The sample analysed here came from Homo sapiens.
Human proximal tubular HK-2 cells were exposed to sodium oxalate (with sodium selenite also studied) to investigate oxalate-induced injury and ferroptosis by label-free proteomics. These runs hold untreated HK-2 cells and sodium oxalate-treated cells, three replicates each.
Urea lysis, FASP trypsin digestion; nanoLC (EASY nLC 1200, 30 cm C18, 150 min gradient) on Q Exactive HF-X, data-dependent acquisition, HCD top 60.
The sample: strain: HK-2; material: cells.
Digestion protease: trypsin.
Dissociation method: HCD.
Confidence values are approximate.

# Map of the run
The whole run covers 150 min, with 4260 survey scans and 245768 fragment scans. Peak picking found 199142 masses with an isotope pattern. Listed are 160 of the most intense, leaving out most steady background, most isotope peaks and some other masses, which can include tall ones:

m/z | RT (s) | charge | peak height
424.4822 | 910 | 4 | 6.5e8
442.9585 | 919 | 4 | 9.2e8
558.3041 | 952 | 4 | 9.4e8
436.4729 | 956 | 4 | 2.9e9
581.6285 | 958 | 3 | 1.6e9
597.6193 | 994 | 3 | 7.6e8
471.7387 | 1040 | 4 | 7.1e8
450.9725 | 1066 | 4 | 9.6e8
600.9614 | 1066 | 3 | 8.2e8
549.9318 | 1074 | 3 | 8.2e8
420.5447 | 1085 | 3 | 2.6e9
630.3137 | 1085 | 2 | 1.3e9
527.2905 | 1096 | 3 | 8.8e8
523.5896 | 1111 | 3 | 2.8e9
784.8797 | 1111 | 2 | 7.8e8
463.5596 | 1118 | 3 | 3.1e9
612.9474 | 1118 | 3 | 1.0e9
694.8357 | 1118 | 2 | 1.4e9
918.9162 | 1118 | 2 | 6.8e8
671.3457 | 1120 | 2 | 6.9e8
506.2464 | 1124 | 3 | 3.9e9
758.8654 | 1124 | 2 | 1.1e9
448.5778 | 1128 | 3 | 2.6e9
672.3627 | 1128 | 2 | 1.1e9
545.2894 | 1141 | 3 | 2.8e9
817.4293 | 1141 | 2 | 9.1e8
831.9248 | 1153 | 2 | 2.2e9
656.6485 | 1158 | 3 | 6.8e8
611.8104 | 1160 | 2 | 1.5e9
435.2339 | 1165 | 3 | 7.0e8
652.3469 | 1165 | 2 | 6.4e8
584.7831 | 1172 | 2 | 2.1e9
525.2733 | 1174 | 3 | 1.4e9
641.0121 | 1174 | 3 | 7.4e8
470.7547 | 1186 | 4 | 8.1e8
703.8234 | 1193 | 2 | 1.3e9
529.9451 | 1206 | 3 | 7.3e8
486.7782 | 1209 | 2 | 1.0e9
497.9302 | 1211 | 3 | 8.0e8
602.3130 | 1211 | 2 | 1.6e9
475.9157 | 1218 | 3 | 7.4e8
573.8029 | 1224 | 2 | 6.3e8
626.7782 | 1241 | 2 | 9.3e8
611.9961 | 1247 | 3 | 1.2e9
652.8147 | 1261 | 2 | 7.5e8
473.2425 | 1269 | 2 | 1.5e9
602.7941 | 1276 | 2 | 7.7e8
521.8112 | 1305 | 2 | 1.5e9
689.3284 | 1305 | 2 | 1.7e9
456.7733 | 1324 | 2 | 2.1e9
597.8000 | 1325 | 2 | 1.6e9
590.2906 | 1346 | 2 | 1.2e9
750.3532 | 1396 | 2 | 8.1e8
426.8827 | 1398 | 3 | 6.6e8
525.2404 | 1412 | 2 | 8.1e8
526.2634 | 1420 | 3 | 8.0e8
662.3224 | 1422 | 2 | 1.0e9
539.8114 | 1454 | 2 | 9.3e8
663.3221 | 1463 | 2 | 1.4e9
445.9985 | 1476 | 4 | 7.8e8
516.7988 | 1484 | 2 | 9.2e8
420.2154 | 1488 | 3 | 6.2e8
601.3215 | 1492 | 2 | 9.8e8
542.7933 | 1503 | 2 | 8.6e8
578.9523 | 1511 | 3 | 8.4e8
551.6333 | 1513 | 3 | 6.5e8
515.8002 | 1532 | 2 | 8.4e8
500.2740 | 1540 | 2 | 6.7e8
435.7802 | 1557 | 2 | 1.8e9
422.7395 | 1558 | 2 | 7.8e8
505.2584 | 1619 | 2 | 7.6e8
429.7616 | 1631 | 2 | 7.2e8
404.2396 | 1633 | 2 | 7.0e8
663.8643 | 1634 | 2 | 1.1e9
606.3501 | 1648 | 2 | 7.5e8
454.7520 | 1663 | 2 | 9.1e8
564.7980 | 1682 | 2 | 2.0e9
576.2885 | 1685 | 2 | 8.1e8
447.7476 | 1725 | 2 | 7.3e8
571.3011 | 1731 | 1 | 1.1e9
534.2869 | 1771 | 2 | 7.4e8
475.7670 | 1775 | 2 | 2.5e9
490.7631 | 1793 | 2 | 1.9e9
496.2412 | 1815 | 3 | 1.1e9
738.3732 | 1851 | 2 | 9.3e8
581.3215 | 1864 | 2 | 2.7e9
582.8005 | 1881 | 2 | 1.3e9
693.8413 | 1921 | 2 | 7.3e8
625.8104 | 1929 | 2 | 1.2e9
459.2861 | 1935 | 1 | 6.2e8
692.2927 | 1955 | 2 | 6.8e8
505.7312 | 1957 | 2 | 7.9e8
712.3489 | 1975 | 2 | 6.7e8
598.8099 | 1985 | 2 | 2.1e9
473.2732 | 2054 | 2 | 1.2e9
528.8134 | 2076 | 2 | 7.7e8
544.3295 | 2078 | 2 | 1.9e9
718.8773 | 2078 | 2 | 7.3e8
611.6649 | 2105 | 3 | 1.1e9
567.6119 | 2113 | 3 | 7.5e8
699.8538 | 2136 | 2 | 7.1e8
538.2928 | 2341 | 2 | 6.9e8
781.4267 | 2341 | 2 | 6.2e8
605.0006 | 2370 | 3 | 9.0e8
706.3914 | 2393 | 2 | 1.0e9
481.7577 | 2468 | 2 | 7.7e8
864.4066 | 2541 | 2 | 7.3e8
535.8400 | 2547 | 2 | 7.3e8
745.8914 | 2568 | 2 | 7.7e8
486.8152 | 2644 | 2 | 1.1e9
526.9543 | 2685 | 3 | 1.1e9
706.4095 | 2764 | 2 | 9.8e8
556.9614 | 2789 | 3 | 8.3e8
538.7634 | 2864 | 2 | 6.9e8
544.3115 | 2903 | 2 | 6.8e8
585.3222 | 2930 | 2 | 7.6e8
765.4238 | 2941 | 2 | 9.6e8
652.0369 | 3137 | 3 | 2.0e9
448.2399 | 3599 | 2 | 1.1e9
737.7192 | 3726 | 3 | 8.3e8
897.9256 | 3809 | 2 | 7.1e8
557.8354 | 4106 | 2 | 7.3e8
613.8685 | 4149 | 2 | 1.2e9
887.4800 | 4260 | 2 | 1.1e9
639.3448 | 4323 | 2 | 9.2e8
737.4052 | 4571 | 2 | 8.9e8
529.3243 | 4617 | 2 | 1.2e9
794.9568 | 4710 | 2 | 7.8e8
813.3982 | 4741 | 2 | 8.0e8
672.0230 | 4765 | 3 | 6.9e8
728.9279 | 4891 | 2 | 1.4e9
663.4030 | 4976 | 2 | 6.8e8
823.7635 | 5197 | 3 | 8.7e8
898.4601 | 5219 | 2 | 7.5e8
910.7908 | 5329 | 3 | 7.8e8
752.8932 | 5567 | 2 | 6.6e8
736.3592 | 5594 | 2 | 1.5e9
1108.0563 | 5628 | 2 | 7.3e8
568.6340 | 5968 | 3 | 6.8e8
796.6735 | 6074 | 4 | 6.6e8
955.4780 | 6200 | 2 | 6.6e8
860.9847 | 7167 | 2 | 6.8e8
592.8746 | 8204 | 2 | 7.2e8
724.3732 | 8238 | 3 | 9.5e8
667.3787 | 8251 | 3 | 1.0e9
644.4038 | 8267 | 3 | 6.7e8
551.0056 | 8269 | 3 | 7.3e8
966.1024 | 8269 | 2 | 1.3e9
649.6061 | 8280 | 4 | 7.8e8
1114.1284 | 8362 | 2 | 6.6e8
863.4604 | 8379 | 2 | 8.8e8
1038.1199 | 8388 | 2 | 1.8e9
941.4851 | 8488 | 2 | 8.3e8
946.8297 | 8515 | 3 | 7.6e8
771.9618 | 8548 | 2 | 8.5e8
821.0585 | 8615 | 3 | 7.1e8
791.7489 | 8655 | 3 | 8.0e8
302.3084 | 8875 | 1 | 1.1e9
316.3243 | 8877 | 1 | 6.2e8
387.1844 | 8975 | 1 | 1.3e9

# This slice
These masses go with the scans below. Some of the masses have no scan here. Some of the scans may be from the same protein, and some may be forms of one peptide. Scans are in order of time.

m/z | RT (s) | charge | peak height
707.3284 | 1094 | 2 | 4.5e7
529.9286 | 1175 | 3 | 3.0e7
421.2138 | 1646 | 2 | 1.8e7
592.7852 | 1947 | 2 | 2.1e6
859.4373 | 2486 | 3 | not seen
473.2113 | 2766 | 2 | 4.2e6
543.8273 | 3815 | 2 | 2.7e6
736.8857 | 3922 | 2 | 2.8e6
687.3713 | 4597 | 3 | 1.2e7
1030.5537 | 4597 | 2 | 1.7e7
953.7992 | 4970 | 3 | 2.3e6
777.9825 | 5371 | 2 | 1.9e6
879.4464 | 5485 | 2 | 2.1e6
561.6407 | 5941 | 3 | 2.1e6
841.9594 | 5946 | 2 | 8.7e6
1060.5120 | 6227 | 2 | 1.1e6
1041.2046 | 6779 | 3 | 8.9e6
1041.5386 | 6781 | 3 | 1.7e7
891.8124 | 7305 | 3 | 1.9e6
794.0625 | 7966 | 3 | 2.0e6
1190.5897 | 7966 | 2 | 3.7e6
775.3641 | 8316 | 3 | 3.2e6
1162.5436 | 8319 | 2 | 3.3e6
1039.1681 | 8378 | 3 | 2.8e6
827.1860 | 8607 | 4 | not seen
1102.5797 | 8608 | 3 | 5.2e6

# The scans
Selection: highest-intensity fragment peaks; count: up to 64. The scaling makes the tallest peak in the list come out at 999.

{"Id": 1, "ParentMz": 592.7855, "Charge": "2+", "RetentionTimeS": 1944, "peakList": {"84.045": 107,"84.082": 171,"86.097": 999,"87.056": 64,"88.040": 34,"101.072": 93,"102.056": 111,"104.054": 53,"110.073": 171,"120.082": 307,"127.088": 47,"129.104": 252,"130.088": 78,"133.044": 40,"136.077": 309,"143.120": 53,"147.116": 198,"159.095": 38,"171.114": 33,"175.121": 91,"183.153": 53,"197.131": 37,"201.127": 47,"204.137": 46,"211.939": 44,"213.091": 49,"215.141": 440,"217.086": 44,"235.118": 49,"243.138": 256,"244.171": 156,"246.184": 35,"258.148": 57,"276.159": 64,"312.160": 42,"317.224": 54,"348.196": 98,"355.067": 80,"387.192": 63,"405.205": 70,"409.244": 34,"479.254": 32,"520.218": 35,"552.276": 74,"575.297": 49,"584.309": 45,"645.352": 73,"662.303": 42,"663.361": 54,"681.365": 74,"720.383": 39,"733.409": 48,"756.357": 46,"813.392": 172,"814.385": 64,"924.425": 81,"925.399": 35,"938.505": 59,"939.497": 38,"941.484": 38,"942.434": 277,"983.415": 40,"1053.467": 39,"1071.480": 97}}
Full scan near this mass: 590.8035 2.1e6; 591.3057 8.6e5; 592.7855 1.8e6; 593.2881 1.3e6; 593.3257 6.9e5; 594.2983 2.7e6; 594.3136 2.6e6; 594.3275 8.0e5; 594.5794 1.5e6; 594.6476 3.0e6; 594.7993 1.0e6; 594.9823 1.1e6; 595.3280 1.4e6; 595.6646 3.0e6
Candidate peptides:
1) LEEGGFFEEK	high
From: PDZ and LIM domain protein 7 (PDLIM7, Q9NR12)
Explained peaks: 86.097 imm(L/I) | 215.141 a_2 | 120.082 imm(F) | 942.434 y_8 | 243.138 b_2 | 129.104 y_1-H2O | 147.116 y_1 | 813.392 y_7 | 84.082 imm(K-NH3) | 102.056 imm(E) | 84.045 imm(E-H2O) | 1071.480 y_9 | 924.425 y_8-H2O | 130.088 y_1-NH3 | 552.276 y_4 | 405.205 y_3 | 276.159 y_2 | 387.192 y_3-H2O | 258.148 y_2-H2O | 1053.467 y_9-H2O

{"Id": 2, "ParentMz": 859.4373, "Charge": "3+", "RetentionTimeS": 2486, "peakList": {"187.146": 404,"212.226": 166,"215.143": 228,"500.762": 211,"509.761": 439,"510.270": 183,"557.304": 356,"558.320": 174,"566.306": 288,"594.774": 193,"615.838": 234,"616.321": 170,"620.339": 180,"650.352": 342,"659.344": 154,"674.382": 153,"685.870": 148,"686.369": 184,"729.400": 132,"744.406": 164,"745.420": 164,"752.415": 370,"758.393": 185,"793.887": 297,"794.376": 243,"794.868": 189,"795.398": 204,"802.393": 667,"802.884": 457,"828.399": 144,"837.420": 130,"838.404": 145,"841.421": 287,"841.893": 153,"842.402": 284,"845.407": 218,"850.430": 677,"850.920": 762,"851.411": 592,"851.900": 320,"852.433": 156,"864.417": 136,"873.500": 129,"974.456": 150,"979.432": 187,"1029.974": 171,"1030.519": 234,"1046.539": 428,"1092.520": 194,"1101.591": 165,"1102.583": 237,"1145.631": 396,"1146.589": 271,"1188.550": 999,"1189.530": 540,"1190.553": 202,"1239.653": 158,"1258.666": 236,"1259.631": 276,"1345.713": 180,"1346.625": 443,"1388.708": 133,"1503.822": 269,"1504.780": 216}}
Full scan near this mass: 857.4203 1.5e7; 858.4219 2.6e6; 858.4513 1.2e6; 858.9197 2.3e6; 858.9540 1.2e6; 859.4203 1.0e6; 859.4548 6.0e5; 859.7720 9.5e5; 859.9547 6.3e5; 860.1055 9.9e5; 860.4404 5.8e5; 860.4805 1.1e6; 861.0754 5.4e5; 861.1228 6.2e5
Candidate peptides:
1) NPDRPTHLSLVSAPEVEDDSLER	low
From: ATP-dependent RNA helicase DHX8 (DHX8, Q14562), if the peptide is right
Explained peaks: 1188.550 y_10 | 1346.625 y_12 | 509.761 b_9^2 | 557.304 b_10-H2O^2 | 650.352 b_12-H2O^2 | 566.306 b_10^2 | 615.838 b_11^2 | 500.762 b_9-H2O^2 | 594.774 y_10^2 | 686.369 b_13-NH3^2 | 659.344 b_12^2 | 685.870 b_13-H2O^2 | 1388.708 b_13

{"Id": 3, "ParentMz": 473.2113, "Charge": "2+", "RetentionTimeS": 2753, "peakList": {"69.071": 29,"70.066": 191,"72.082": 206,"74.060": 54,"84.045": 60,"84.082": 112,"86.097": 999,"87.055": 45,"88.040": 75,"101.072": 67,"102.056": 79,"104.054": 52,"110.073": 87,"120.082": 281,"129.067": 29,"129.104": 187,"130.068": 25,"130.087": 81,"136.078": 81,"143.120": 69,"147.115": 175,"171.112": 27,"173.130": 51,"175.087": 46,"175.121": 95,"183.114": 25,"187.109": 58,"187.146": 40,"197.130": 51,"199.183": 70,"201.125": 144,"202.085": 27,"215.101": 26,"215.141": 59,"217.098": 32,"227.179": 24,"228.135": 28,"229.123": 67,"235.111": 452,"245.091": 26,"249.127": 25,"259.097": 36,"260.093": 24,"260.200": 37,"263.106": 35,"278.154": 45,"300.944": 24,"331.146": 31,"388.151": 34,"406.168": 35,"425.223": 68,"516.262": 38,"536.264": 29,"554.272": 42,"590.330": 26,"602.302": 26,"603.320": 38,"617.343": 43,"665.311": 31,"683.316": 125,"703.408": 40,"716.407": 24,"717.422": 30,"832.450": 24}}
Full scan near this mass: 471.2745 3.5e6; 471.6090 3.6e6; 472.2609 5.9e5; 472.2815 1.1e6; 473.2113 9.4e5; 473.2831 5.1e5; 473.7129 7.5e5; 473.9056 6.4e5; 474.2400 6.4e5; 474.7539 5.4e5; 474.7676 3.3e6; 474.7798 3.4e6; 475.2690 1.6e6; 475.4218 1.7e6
Candidate peptides:
1) DFEEFMK	fairly high
From: Mitochondrial adenyl nucleotide antiporter SLC25A24 (SLC25A24, Q6NUK1)
Explained peaks: 235.111 a_2 | 120.082 imm(F) | 129.104 y_1-H2O | 147.115 y_1 | 683.316 y_5 | 84.082 imm(K-NH3) | 130.087 y_1-NH3 | 102.056 imm(E) | 88.040 a_1 | 425.223 y_3 | 84.045 imm(E-H2O) | 104.054 imm(M) | 278.154 y_2 | 554.272 y_4 | 406.168 int FEE | 263.106 b_2 | 665.311 y_5-H2O | 536.264 y_4-H2O

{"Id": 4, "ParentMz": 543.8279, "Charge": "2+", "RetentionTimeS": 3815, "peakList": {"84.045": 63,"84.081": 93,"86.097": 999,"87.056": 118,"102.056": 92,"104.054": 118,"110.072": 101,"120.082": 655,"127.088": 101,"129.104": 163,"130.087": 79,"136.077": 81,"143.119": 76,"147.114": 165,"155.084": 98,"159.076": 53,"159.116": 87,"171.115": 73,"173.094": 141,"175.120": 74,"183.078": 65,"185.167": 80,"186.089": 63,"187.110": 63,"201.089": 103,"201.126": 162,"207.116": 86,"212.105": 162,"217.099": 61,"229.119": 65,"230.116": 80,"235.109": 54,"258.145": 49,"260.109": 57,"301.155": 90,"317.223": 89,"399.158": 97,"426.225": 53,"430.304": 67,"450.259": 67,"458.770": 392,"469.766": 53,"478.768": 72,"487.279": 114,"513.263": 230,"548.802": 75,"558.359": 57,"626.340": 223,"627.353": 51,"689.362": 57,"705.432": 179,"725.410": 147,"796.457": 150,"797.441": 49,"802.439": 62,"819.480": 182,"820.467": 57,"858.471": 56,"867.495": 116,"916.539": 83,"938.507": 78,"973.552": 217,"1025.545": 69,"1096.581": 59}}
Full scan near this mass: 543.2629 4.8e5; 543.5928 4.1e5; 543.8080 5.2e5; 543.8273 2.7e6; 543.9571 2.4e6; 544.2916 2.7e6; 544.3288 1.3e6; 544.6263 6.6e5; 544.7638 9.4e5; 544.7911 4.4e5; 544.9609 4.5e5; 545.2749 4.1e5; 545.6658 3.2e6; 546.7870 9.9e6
Candidate peptides:
1) IGPNFQLGLK	high
From: Calponin-3 (CNN3, Q15417)
Explained peaks: 86.097 imm(L/I) | 120.082 imm(F) | 458.770 y_8^2 | 973.552 y_9 | 819.480 y_7 | 705.432 y_6 | 147.114 y_1 | 129.104 y_1-H2O | 212.105 int PN | 87.056 imm(N) | 487.279 y_9^2 | 127.088 int GP-CO | 155.084 int GP | 84.081 imm(K-NH3) | 317.223 y_3 | 916.539 y_8 | 130.087 y_1-NH3 | 143.119 a_2 | 171.115 b_2 | 478.768 y_9-NH3^2 | 430.304 y_4 | 450.259 y_8-NH3^2 | 84.045 imm(Q-NH3) | 802.439 y_7-NH3 | 558.359 y_5

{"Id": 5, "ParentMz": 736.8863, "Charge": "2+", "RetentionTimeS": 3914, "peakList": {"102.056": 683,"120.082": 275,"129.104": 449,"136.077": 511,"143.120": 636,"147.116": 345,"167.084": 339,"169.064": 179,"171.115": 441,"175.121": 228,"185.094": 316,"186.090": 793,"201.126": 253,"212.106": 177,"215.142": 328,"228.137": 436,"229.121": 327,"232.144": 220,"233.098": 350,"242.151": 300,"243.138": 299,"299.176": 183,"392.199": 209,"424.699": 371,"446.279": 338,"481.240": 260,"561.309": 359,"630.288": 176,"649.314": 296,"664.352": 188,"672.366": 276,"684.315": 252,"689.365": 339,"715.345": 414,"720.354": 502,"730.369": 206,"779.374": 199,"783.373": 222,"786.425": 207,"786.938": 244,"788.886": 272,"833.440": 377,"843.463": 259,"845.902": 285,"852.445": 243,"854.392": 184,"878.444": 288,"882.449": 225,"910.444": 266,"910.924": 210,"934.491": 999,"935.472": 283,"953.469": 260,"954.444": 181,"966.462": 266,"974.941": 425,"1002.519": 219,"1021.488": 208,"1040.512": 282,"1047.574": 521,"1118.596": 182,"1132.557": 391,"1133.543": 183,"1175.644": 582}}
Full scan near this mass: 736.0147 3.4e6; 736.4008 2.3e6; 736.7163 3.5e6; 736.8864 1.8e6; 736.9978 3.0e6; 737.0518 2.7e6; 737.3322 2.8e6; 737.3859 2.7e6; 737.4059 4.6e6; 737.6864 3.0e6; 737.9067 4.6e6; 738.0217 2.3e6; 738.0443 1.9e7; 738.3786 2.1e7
Candidate peptides:
1) AVGISYVVYENMK	high
From: Mitochondrial adenyl nucleotide antiporter SLC25A24 (SLC25A24, Q6NUK1)
Explained peaks: 934.491 b_9-H2O | 102.056 imm(E) | 143.120 a_2 | 136.077 imm(Y) | 129.104 y_1-H2O | 171.115 b_2 | 228.137 b_3 | 1132.557 y_9 | 147.116 y_1 | 672.366 b_7-H2O | 684.315 y_5 | 882.449 y_7 | 783.373 y_6 | 392.199 y_3

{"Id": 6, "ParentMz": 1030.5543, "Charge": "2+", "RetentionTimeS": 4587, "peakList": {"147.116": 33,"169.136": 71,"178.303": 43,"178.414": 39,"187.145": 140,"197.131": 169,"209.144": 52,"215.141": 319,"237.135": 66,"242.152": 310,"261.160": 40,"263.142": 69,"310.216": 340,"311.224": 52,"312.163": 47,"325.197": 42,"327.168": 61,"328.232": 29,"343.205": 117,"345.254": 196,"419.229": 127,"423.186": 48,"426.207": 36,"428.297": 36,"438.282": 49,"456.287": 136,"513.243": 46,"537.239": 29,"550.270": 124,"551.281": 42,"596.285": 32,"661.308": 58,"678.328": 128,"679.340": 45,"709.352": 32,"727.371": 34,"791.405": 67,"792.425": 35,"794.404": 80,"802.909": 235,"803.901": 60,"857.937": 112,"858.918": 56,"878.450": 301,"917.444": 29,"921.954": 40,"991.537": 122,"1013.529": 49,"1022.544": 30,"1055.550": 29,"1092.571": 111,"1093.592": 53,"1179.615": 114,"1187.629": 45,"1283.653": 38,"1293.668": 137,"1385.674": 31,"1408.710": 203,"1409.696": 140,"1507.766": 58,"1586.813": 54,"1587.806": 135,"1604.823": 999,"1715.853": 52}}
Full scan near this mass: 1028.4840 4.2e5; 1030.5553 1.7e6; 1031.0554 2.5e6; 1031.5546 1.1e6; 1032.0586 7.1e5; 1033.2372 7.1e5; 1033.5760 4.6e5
Candidate peptides:
1) LTLQPVDNSTISLQMGTNK	high
From: Calponin-3 (CNN3, Q15417)
Explained peaks: 1604.823 y_15 | 310.216 b_3-H2O | 215.141 b_2 | 242.152 int LQ | 878.450 y_8 | 802.909 y_15^2 | 1408.710 y_13 | 197.131 b_2-H2O | 187.145 a_2 | 1293.668 y_12 | 456.287 b_4 | 1587.806 y_15-NH3 | 678.328 y_6 | 419.229 y_4 | 550.270 y_5 | 991.537 y_9 | 1179.615 y_11 | 857.937 y_16-H2O^2 | 1092.571 y_10 | 794.404 y_15-NH3^2 | 791.405 y_7 | 1507.766 y_14 | 661.308 y_6-NH3 | 1586.813 y_15-H2O | 1715.853 y_16-NH3 | 438.282 b_4-H2O | 261.160 y_2 | 147.116 y_1 | 328.232 b_3

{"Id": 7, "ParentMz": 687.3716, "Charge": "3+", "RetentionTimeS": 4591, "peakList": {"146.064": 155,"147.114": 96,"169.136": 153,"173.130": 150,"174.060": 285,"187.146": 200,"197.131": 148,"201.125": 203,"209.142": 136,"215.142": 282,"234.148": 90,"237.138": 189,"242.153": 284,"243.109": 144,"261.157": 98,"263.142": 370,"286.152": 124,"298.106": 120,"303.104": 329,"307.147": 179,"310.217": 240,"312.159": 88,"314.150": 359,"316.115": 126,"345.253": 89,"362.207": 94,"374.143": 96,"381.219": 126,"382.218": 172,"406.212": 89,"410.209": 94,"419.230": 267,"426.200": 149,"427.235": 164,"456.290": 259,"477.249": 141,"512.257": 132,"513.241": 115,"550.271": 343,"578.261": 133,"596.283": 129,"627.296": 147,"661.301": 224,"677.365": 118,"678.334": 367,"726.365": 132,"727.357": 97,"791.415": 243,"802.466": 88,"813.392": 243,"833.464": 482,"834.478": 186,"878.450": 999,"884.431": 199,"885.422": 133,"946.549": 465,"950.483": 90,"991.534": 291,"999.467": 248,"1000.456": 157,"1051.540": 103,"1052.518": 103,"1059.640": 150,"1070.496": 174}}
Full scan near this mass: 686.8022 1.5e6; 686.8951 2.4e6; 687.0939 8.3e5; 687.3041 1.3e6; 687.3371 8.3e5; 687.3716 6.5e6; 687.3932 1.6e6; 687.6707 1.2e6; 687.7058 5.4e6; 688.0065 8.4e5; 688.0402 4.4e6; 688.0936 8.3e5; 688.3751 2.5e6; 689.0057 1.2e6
The same neutral mass as scan 6, in a different charge state and at about the same time. Shared peaks include scan 6's y_1, y_2, y_4, y_5, y_6, y_7, y_8 and y_9.
Candidate peptides:
1) LTLQPVDNSTISLQMGTNK	high
From: Calponin-3 (CNN3, Q15417)
Explained peaks: 878.450 y_8 | 678.334 y_6 | 550.271 y_5 | 991.534 y_9 | 215.142 b_2 | 419.230 y_4 | 456.290 b_4 | 791.415 y_7 | 310.217 b_3-H2O | 661.301 y_6-NH3 | 187.146 a_2 | 426.200 int PVDN | 197.131 b_2-H2O | 261.157 y_2 | 147.114 y_1 | 362.207 y_3 | 312.159 int PVD

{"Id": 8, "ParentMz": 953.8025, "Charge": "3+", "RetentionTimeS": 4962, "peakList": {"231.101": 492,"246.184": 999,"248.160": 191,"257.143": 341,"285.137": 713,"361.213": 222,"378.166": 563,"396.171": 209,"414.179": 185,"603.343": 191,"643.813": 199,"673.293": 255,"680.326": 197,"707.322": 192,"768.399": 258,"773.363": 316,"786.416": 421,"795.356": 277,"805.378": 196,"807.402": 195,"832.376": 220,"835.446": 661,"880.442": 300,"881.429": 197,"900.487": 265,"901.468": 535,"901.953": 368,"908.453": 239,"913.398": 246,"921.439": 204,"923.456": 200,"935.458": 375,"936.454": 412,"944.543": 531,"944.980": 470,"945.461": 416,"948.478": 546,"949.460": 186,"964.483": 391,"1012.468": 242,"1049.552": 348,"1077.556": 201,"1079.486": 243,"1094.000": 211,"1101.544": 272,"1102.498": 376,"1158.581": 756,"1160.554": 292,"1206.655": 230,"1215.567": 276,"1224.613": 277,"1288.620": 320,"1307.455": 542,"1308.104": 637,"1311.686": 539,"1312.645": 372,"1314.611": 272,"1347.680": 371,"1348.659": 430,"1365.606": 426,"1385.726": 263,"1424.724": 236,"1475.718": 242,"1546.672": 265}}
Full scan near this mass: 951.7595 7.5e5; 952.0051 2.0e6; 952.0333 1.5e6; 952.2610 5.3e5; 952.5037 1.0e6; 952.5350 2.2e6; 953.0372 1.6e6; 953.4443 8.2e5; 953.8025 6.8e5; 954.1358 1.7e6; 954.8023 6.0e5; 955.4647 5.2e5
Candidate peptides:
1) HFEQMKDDAIVC(+57.02)NIGHFDVEIDVK	high
From: Adenosylhomocysteinase (AHCY, P23526)
Explained peaks: 246.184 y_2 | 1158.581 y_10 | 285.137 b_2 | 964.483 y_8 | 257.143 a_2 | 773.363 y_13^2 | 1215.567 b_10 | 1314.611 b_11 | 1101.544 y_9 | 1385.726 y_12 | 673.293 b_5 | 1079.486 b_18^2 | 361.213 y_3 | 396.171 b_3-H2O | 603.343 y_5 | 414.179 b_3

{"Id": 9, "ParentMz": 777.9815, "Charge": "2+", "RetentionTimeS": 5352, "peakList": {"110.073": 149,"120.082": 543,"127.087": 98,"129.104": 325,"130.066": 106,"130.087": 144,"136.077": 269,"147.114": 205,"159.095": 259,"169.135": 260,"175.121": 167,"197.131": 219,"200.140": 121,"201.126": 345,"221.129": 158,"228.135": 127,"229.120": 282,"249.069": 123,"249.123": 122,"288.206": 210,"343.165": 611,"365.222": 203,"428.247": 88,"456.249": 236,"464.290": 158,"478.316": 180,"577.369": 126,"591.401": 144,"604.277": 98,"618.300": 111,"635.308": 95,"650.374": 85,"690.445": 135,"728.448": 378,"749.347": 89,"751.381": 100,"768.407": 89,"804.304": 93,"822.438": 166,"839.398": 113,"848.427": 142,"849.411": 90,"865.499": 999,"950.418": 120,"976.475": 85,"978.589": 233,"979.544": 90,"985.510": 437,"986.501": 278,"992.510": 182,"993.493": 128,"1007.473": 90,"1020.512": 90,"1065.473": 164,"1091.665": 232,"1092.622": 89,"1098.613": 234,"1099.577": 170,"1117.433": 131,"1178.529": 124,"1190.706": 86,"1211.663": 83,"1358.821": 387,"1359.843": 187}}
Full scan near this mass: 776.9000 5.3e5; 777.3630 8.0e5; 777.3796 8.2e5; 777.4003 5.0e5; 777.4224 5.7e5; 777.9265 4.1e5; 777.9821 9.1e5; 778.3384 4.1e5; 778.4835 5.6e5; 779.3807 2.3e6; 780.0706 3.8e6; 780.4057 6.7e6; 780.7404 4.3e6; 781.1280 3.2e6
Candidate peptides:
1) VPPAVIIPPAAPLSGR	fairly high
From: Serine/threonine-protein kinase WNK1 (WNK1, Q9H4A3)
Explained peaks: 865.499 y_9 | 1358.821 y_14 | 728.448 y_15^2 | 169.135 a_2 | 978.589 y_10 | 1091.665 y_11 | 197.131 b_2 | 365.222 b_4 | 175.121 y_1 | 464.290 b_5 | 690.445 b_7 | 577.369 b_6 | 1190.706 y_12

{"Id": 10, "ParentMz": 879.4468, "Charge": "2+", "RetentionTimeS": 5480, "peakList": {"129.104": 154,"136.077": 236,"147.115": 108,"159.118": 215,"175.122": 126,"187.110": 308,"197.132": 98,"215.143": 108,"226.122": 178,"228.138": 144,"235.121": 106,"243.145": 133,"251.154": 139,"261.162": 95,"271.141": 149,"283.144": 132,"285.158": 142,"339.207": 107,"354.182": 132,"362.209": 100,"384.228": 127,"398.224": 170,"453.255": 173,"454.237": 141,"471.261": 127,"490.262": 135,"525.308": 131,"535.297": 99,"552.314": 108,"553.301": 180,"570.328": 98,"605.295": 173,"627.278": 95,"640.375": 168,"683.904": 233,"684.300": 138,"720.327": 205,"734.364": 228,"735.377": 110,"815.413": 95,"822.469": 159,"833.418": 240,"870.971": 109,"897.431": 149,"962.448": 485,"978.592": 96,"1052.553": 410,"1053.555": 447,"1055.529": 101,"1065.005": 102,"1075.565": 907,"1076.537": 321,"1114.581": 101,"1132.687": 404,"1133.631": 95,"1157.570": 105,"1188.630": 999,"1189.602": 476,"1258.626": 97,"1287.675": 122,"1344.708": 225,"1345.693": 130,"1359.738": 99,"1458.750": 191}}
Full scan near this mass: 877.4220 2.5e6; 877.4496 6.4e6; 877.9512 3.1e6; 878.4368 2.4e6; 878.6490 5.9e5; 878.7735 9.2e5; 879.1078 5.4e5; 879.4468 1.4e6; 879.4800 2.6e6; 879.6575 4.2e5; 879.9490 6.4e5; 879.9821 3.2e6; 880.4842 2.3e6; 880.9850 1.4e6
Candidate peptides:
1) AGATAQTFIYPMEVMK	fairly high
From: Mitochondrial adenyl nucleotide antiporter SLC25A24 (SLC25A24, Q6NUK1)
Explained peaks: 136.077 imm(Y) | 734.364 y_6 | 129.104 y_1-H2O | 897.431 y_7 | 354.182 b_5-H2O | 283.144 b_4-H2O | 147.115 y_1 | 1157.570 y_9 | 1258.626 y_10 | 815.413 y_14^2

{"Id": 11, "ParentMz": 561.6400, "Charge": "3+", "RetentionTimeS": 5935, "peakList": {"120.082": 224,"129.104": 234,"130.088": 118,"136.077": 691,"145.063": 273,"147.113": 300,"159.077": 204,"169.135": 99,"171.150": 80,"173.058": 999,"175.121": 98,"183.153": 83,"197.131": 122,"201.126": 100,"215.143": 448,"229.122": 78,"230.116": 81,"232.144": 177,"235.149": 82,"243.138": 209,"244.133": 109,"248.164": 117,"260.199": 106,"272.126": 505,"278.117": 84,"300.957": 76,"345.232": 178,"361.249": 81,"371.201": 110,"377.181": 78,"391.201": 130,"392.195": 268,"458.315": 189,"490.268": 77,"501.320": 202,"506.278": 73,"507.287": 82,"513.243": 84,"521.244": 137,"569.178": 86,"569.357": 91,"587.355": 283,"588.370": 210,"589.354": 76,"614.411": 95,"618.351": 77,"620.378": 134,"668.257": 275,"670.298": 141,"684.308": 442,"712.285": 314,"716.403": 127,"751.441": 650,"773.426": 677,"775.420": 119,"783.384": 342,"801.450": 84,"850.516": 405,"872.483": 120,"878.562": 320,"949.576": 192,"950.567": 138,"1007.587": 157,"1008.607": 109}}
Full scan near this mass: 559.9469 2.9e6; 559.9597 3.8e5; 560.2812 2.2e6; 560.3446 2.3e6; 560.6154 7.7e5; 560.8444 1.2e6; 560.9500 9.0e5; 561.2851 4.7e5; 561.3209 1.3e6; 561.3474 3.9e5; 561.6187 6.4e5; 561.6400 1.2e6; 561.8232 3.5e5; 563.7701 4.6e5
Against scan 5, the neutral mass is about 210.14 Da heavier. Recurring here: scan 5's y_1, y_3, y_5 and y_6.
Candidate peptides:
1) LPAVGISYVVYENMK	fairly high
From: Mitochondrial adenyl nucleotide antiporter SLC25A24 (SLC25A24, Q6NUK1)
Explained peaks: 136.077 imm(Y) | 684.308 y_5 | 783.384 y_6 | 147.113 y_1 | 392.195 y_3 | 129.104 y_1-H2O | 521.244 y_4 | 620.378 b_7-H2O | 130.088 y_1-NH3 | 801.450 b_8 | 183.153 a_2

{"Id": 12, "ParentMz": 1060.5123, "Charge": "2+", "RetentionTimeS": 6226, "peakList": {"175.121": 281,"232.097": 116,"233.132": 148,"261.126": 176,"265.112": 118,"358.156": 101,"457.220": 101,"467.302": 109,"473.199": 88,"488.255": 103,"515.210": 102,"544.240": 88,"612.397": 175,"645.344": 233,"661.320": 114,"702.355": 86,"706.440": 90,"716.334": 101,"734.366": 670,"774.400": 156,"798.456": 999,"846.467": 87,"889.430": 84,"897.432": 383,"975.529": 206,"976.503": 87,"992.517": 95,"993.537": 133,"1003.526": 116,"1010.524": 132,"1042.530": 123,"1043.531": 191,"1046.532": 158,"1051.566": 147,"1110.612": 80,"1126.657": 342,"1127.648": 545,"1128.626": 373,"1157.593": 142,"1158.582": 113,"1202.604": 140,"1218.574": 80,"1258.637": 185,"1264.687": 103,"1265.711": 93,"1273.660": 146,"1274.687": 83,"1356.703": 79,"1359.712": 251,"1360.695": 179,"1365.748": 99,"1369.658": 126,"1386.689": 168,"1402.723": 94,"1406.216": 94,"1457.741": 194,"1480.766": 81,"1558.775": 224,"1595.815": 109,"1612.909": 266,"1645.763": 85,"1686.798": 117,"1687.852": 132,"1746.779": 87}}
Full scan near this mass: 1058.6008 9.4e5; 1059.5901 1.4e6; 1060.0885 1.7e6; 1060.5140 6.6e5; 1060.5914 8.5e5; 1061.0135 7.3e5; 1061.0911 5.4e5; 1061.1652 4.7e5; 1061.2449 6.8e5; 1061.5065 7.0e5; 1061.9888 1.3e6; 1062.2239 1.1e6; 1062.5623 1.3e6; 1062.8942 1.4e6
Against scan 10, the neutral mass is about 362.13 Da heavier. Recurring here: scan 10's y_6, y_7, y_9 and y_10.
Candidate peptides:
1) SGSMAGATAQTFIYPMEVMK	high
From: Mitochondrial adenyl nucleotide antiporter SLC25A24 (SLC25A24, Q6NUK1)
Explained peaks: 734.366 y_6 | 897.432 y_7 | 1558.775 y_13 | 1457.741 y_12 | 1258.637 y_10 | 261.126 y_2-NH3 | 1386.689 y_11 | 1157.593 y_9 | 1010.524 y_8 | 1369.658 y_11-NH3 | 232.097 b_3 | 488.255 y_4-H2O | 457.220 int PMEV | 992.517 y_8-H2O

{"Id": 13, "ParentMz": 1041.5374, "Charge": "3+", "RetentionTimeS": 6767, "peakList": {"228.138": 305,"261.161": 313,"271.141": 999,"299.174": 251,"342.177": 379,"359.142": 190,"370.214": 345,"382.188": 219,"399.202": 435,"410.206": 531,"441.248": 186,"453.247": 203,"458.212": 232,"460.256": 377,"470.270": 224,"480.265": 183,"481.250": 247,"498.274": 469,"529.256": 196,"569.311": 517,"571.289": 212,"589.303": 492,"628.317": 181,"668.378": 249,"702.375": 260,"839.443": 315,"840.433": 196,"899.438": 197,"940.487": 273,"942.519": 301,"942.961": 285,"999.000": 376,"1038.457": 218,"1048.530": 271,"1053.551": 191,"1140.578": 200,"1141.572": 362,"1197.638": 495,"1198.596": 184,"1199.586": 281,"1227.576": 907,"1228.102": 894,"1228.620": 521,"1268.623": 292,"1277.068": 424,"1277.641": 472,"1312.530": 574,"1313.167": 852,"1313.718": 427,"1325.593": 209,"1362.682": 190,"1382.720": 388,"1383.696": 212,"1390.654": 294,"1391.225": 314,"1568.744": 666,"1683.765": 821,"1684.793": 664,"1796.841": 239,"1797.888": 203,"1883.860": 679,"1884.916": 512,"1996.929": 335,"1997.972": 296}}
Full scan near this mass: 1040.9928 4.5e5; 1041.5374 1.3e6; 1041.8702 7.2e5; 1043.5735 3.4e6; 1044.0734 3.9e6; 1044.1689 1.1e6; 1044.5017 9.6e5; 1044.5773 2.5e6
Candidate peptides:
1) AAQAGVAVGDWVLSIDGEN(+0.98)AGSLTHIEAQNK	fairly high
From: PDZ and LIM domain protein 7 (PDLIM7, Q9NR12)
Explained peaks: 271.141 b_3 | 1228.102 y_23^2 | 1313.167 y_25^2 | 1684.793 y_16 | 569.311 b_7 | 1884.916 y_18 | 1197.638 y_11 | 589.303 y_5 | 1277.641 y_24^2 | 498.274 b_6 | 399.202 b_5 | 342.177 b_4 | 460.256 y_4 | 839.443 y_7 | 1391.225 y_27^2 | 261.161 y_2 | 228.138 int AGV | 1997.972 y_19 | 1268.623 y_24-H2O^2 | 942.961 y_18^2 | 1199.586 y_22^2 | 940.487 y_8 | 702.375 y_6 | 299.174 int AGVA | 668.378 b_8 | 481.250 b_6-NH3 | 571.289 y_5-H2O | 1383.696 y_13 | 1797.888 y_17 | 1140.578 y_10 | 899.438 y_17^2 | 840.433 b_10 | 1053.551 y_9 | 1362.682 y_26^2 | 480.265 b_6-H2O

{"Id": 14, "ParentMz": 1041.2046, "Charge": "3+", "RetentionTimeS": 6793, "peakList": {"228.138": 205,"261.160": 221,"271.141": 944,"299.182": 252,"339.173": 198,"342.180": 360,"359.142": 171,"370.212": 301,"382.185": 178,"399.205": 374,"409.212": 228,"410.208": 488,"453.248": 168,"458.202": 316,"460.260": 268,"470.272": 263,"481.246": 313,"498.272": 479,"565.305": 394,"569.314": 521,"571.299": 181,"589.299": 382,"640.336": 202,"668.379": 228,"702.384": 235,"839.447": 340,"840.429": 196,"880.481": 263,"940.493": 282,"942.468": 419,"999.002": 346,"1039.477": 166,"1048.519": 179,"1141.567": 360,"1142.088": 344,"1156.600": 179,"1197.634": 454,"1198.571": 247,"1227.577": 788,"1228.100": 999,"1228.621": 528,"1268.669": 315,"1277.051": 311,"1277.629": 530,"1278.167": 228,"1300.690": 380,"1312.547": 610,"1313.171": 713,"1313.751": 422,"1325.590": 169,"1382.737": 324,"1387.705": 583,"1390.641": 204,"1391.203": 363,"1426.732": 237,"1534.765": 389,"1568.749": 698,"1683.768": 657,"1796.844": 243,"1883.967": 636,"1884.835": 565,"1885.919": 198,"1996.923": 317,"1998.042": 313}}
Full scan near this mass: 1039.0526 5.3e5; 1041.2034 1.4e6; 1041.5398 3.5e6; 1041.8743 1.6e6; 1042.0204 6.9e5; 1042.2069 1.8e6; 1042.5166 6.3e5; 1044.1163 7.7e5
Relative to scan 13, the neutral mass is about 1.00 Da lighter. Recurring here: scan 13's b_10, y_2, y_4, y_5, y_6, y_7, y_8 and y_11. Moved by the same mass, divided by the ion's charge: scan 13's y_16 to 1683.768, y_18^2 to 942.468, y_23^2 to 1227.577.
Candidate peptides:
1) AAQAGVAVGDWVLSIDGENAGSLTHIEAQNK	high
From: PDZ and LIM domain protein 7 (PDLIM7, Q9NR12)
Explained peaks: 271.141 b_3 | 1227.577 y_23^2 | 1568.749 y_15 | 1683.768 y_16 | 569.314 b_7 | 498.272 b_6 | 1197.634 y_11 | 942.468 y_18^2 | 589.299 y_5 | 399.205 b_5 | 1141.567 y_21^2 | 342.180 b_4 | 999.002 y_19^2 | 839.447 y_7 | 1382.737 y_13 | 1268.669 y_12 | 481.246 b_6-NH3 | 940.493 y_8 | 460.260 y_4 | 470.272 a_6 | 1796.844 y_17 | 702.384 y_6 | 668.379 b_8 | 261.160 y_2 | 228.138 int AGV | 840.429 b_10 | 571.299 y_5-H2O | 1048.519 y_20^2

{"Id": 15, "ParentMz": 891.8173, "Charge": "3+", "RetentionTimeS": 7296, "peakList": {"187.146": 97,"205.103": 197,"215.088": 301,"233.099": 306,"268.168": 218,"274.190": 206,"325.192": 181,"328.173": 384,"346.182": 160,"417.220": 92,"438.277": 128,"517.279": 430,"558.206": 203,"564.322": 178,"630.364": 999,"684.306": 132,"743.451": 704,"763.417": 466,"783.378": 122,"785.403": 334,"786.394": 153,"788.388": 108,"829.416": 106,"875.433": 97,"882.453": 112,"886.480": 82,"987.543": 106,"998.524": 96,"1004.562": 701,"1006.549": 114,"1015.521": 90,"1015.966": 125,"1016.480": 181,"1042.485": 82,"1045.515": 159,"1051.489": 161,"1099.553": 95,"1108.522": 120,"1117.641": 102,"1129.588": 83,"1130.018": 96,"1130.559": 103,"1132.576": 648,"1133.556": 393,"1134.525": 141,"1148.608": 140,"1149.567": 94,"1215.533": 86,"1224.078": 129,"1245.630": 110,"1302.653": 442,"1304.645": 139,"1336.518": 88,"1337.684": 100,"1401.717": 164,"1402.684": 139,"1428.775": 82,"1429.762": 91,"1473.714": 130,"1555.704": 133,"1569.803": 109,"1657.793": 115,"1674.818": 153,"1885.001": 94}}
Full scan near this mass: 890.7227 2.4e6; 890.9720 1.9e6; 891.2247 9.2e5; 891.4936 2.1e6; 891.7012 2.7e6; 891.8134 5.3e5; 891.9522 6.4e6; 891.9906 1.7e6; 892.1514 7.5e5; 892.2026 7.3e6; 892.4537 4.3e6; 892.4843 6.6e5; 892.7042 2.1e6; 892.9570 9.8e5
Candidate peptides:
1) GITPN(+0.98)FMKVLPAVGISYVVYENMK isolated at M+2	medium
2) GITPNFMKVLPAVGISYVVYENMK isolated at M+3	very low
Deamidation and a 13C precursor both add about 1 Da.
From: Mitochondrial adenyl nucleotide antiporter SLC25A24 (SLC25A24, Q6NUK1)
Explained peaks (best match): 1302.653 y_11 | 785.403 y_14^2 | 1401.717 y_12 | 1045.515 y_8 | 684.306 y_5 | 783.378 y_6 | 882.453 y_7 | 1245.630 y_10 | 1569.803 y_14 | 886.480 b_17-H2O^2

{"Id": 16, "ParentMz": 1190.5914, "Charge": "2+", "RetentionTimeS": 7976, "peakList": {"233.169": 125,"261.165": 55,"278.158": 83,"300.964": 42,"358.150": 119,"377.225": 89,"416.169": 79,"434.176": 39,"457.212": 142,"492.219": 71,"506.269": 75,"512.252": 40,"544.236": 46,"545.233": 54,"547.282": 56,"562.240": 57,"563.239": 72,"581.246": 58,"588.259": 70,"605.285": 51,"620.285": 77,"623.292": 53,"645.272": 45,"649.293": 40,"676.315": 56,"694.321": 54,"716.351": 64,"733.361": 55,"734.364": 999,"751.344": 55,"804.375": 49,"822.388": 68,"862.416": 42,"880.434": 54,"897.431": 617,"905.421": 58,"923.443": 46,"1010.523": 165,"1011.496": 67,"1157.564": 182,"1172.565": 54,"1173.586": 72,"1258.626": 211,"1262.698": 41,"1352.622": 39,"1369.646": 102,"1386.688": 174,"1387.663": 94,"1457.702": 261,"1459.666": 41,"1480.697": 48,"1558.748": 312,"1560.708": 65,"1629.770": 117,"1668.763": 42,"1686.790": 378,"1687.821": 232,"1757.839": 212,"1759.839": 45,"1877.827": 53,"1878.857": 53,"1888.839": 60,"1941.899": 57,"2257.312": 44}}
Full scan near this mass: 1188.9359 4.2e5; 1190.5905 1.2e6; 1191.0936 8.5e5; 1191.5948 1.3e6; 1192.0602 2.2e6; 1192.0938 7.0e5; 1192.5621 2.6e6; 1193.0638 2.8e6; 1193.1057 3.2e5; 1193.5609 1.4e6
Compared with scan 12, the neutral mass is about 260.16 Da heavier. Shared peaks include scan 12's y_6, y_7, y_8, y_10, y_11 and y_13.
Candidate peptides:
1) FISGSMAGATAQTFIYPMEVMK	high
From: Mitochondrial adenyl nucleotide antiporter SLC25A24 (SLC25A24, Q6NUK1)
Explained peaks: 734.364 y_6 | 897.431 y_7 | 1686.790 y_15 | 1558.748 y_13 | 1457.702 y_12 | 1757.839 y_16 | 1258.626 y_10 | 1157.564 y_9 | 1386.688 y_11 | 1010.523 y_8 | 457.212 int PMEV | 233.169 a_2 | 1629.770 y_14 | 1369.646 y_11-NH3 | 377.225 y_3 | 278.158 y_2 | 620.285 y_5-NH3 | 506.269 y_4 | 588.259 int PMEVM | 822.388 b_9 | 716.351 y_6-H2O | 905.421 b_10-H2O | 676.315 b_7-H2O | 261.165 b_2 | 751.344 b_8 | 694.321 b_7 | 623.292 b_6 | 605.285 b_6-H2O | 804.375 b_9-H2O | 923.443 b_10 | 1352.622 b_14-H2O

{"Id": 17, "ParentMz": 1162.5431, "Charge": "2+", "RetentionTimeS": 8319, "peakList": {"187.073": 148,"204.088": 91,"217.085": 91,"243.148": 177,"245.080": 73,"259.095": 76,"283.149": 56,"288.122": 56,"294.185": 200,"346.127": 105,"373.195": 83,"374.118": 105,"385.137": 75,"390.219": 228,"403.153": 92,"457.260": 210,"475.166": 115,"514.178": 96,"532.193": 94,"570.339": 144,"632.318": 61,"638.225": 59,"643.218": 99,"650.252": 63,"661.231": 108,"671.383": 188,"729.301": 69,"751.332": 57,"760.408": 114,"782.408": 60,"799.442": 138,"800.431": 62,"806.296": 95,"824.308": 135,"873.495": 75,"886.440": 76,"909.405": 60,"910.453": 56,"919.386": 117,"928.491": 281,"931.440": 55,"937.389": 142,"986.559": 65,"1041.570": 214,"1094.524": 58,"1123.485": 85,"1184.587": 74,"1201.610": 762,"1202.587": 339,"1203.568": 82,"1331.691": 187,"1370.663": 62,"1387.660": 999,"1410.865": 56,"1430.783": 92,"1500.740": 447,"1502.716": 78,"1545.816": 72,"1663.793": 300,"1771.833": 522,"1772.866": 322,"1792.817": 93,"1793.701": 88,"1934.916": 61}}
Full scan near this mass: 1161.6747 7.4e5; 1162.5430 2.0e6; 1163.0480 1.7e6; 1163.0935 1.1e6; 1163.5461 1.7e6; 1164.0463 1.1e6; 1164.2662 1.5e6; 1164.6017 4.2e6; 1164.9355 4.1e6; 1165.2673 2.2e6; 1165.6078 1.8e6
Candidate peptides:
1) GETDEEYLWC(+57.02)IEQTLYFK	high
From: Adenosylhomocysteinase (AHCY, P23526)
Explained peaks: 1387.660 y_10 | 1201.610 y_9 | 1500.740 y_11 | 1663.793 y_12 | 928.491 y_7 | 1041.570 y_8 | 294.185 y_2 | 671.383 y_5 | 187.073 b_2 | 570.339 y_4 | 937.389 b_8 | 799.442 y_6 | 824.308 b_7 | 919.386 b_8-H2O | 661.231 b_6 | 346.127 int ETD | 643.218 b_6-H2O | 514.178 b_5-H2O | 806.296 b_7-H2O | 532.193 b_5 | 403.153 b_4 | 217.085 int TD | 1123.485 b_9 | 259.095 int EE | 385.137 b_4-H2O | 1184.587 y_9-NH3 | 245.080 int DE | 1370.663 y_10-NH3 | 782.408 y_6-NH3 | 910.453 y_7-H2O | 288.122 b_3

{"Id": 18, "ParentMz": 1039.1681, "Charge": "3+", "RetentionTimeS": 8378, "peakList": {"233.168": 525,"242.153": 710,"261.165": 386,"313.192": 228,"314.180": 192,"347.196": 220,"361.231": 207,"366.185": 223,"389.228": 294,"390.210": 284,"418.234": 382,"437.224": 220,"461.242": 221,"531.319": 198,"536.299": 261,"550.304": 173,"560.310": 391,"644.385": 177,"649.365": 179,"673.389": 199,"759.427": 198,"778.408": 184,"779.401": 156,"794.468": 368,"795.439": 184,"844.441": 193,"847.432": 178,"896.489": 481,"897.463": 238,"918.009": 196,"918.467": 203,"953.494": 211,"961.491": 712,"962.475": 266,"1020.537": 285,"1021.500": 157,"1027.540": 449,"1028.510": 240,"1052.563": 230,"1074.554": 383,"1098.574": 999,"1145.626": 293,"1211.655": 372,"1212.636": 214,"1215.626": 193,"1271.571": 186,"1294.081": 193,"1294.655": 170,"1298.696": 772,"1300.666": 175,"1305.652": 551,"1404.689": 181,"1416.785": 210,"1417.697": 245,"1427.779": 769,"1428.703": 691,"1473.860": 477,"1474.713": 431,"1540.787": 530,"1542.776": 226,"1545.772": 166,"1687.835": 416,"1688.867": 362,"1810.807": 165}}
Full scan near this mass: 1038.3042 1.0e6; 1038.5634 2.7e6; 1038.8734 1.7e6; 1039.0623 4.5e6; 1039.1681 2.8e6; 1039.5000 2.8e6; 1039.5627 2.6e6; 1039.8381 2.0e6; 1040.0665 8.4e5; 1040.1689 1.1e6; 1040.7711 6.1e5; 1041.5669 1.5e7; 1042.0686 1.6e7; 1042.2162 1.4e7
Candidate peptides:
1) FLEALGFSWHDTC(+57.02)FVC(+57.02)AIC(+57.02)QINLEGK	fairly high
From: PDZ and LIM domain protein 7 (PDLIM7, Q9NR12)
Explained peaks: 961.491 y_8 | 1305.652 y_11 | 233.168 a_2 | 560.310 y_5 | 261.165 b_2 | 1074.554 y_9 | 390.210 b_3 | 461.242 b_4 | 673.389 y_6 | 1271.571 y_21^2 | 778.408 b_7 | 1404.689 y_12 | 847.432 b_8-H2O | 1810.807 b_15
Likely also present: AVAFFLESIAMHDIIAAEK/2 at m/z 1038.56, with 242.153 b_3 | 347.196 y_3 | 418.234 y_4 | 531.319 y_5 | 759.427 y_7 | 896.489 y_8 | 1211.655 y_11

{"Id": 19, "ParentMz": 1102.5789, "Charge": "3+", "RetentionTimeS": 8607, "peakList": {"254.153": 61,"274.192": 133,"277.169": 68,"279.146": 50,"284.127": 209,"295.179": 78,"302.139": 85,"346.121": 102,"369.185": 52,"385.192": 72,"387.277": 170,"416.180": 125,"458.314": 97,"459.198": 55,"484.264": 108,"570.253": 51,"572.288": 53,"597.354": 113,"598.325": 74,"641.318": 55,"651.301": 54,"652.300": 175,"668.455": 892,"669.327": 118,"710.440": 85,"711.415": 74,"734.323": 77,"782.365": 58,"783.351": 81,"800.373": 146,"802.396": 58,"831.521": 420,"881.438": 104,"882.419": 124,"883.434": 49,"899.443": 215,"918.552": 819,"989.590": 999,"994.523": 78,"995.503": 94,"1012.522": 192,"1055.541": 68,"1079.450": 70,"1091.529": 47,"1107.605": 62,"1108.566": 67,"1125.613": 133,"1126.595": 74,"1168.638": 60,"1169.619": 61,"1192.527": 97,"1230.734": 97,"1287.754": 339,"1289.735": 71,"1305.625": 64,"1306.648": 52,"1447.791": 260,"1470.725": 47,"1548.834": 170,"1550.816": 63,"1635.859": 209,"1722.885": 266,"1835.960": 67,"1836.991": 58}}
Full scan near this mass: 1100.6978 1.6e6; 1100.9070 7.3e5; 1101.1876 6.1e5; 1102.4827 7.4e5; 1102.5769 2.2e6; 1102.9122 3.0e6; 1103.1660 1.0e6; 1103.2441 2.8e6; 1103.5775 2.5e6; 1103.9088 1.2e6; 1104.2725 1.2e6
Candidate peptides:
1) DSVNPGVMVLLGC(+57.02)GALSSTC(+57.02)GQLASYPLALVR	high
From: Mitochondrial adenyl nucleotide antiporter SLC25A24 (SLC25A24, Q6NUK1)
Explained peaks: 989.590 y_9 | 668.455 y_6 | 918.552 y_8 | 831.521 y_7 | 1287.754 y_12 | 1722.885 y_16 | 1447.791 y_13 | 899.443 b_9 | 284.127 b_3-H2O | 1635.859 y_15 | 1012.522 b_10 | 652.300 b_7-NH3 | 1548.834 y_14 | 387.277 y_3 | 800.373 b_8 | 1125.613 b_11 | 274.192 y_2 | 416.180 b_4 | 882.419 b_9-NH3 | 669.327 b_7 | 597.354 int PGVMVL | 484.264 int PGVMV | 881.438 b_9-H2O | 346.121 int C(+57.02)GQ | 1230.734 y_11 | 458.314 y_4 | 995.503 b_10-NH3 | 302.139 b_3 | 783.351 b_8-NH3 | 994.523 b_10-H2O | 385.192 int PGVM | 1108.566 b_11-NH3 | 1835.960 y_17 | 1107.605 b_11-H2O | 254.153 int PGV | 782.365 b_8-H2O | 570.253 b_6 | 1470.725 b_15

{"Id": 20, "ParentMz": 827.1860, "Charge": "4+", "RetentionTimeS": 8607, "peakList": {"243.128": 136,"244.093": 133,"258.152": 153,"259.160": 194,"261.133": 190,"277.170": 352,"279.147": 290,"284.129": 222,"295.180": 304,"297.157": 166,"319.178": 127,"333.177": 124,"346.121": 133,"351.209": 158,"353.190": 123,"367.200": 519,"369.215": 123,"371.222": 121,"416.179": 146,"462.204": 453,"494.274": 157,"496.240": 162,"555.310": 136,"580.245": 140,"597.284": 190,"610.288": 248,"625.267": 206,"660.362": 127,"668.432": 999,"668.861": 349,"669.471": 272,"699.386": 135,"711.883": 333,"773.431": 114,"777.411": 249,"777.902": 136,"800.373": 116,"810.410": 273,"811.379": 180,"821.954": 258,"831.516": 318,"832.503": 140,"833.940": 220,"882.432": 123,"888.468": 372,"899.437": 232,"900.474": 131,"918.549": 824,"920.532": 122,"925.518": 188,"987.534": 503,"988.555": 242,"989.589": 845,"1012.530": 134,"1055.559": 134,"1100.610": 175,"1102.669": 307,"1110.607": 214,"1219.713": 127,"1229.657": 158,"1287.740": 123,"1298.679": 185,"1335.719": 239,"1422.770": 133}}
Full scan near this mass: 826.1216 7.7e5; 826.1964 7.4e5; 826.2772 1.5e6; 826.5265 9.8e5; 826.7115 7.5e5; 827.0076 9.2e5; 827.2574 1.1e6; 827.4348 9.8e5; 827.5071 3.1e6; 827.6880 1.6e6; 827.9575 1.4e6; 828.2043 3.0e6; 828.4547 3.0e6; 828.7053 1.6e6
Same neutral mass as scan 19, in a different charge state and at about the same time. The peaks in common include scan 19's b_4, b_8, b_9, b_10, y_7, y_8, y_9 and y_12.
Candidate peptides:
1) DSVNPGVMVLLGC(+57.02)GALSSTC(+57.02)GQLASYPLALVR	fairly high
From: Mitochondrial adenyl nucleotide antiporter SLC25A24 (SLC25A24, Q6NUK1)
Explained peaks: 989.589 y_9 | 918.549 y_8 | 831.516 y_7 | 1102.669 y_10 | 899.437 b_9 | 284.129 b_3-H2O | 416.179 b_4 | 1012.530 b_10 | 346.121 int C(+57.02)GQ | 1287.740 y_12 | 800.373 b_8
Likely also present: RNELFLDVLESVNLLMSPQGQVLSAHVSGR/4 at m/z 827.95, with 319.178 y_3 | 888.468 b_7 | 987.534 b_8 | 1110.607 y_11 | 1229.657 b_10 | 1335.719 y_13

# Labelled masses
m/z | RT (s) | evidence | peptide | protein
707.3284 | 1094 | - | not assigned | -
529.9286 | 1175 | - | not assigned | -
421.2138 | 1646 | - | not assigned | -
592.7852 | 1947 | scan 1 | LEEGGFFEEK | PDLIM7
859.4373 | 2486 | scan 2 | NPDRPTHLSLVSAPEVEDDSLER (uncertain) | DHX8, if the peptide is right
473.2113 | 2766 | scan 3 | DFEEFMK | SLC25A24
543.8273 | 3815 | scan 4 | IGPNFQLGLK | CNN3
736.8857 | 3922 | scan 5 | AVGISYVVYENMK | SLC25A24
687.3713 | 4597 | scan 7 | LTLQPVDNSTISLQMGTNK | CNN3
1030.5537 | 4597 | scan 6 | LTLQPVDNSTISLQMGTNK | CNN3
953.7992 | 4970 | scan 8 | HFEQMKDDAIVC(+57.02)NIGHFDVEIDVK | AHCY
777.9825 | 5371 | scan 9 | VPPAVIIPPAAPLSGR | WNK1
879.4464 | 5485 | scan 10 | AGATAQTFIYPMEVMK | SLC25A24
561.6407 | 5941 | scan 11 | LPAVGISYVVYENMK | SLC25A24
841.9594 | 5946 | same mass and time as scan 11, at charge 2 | LPAVGISYVVYENMK | SLC25A24
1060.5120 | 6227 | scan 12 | SGSMAGATAQTFIYPMEVMK | SLC25A24
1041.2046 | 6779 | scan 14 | AAQAGVAVGDWVLSIDGENAGSLTHIEAQNK | PDLIM7
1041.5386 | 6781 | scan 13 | AAQAGVAVGDWVLSIDGEN(+0.98)AGSLTHIEAQNK | PDLIM7
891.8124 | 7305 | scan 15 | GITPN(+0.98)FMKVLPAVGISYVVYENMK isolated at M+2 (uncertain) | SLC25A24
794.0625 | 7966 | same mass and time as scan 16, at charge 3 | FISGSMAGATAQTFIYPMEVMK | SLC25A24
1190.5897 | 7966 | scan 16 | FISGSMAGATAQTFIYPMEVMK | SLC25A24
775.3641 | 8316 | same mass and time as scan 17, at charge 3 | GETDEEYLWC(+57.02)IEQTLYFK | AHCY
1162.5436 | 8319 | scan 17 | GETDEEYLWC(+57.02)IEQTLYFK | AHCY
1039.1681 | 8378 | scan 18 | FLEALGFSWHDTC(+57.02)FVC(+57.02)AIC(+57.02)QINLEGK | PDLIM7
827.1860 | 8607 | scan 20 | DSVNPGVMVLLGC(+57.02)GALSSTC(+57.02)GQLASYPLALVR | SLC25A24
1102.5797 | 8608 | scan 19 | DSVNPGVMVLLGC(+57.02)GALSSTC(+57.02)GQLASYPLALVR | SLC25A24

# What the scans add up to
- Scans 1, 13, 14 and 18: 3 peptides of PDZ and LIM domain protein 7 (PDLIM7, Q9NR12). These scans cover residues 39-69, 315-324 and 413-438 of its 457 residues.
- Scans 3, 5, 10, 11, 12, 15, 16, 19 and 20: 8 peptides of Mitochondrial adenyl nucleotide antiporter SLC25A24 (SLC25A24, Q6NUK1). These scans cover residues 76-82, 292-313, 379-410 and 446-469 of its 477 residues.
- Scans 4, 6 and 7: 2 peptides of Calponin-3 (CNN3, Q15417). These scans cover residues 44-53 and 233-251 of its 329 residues.
- Scans 8 and 17: 2 peptides of Adenosylhomocysteinase (AHCY, P23526). These scans cover residues 104-121 and 286-309 of its 432 residues.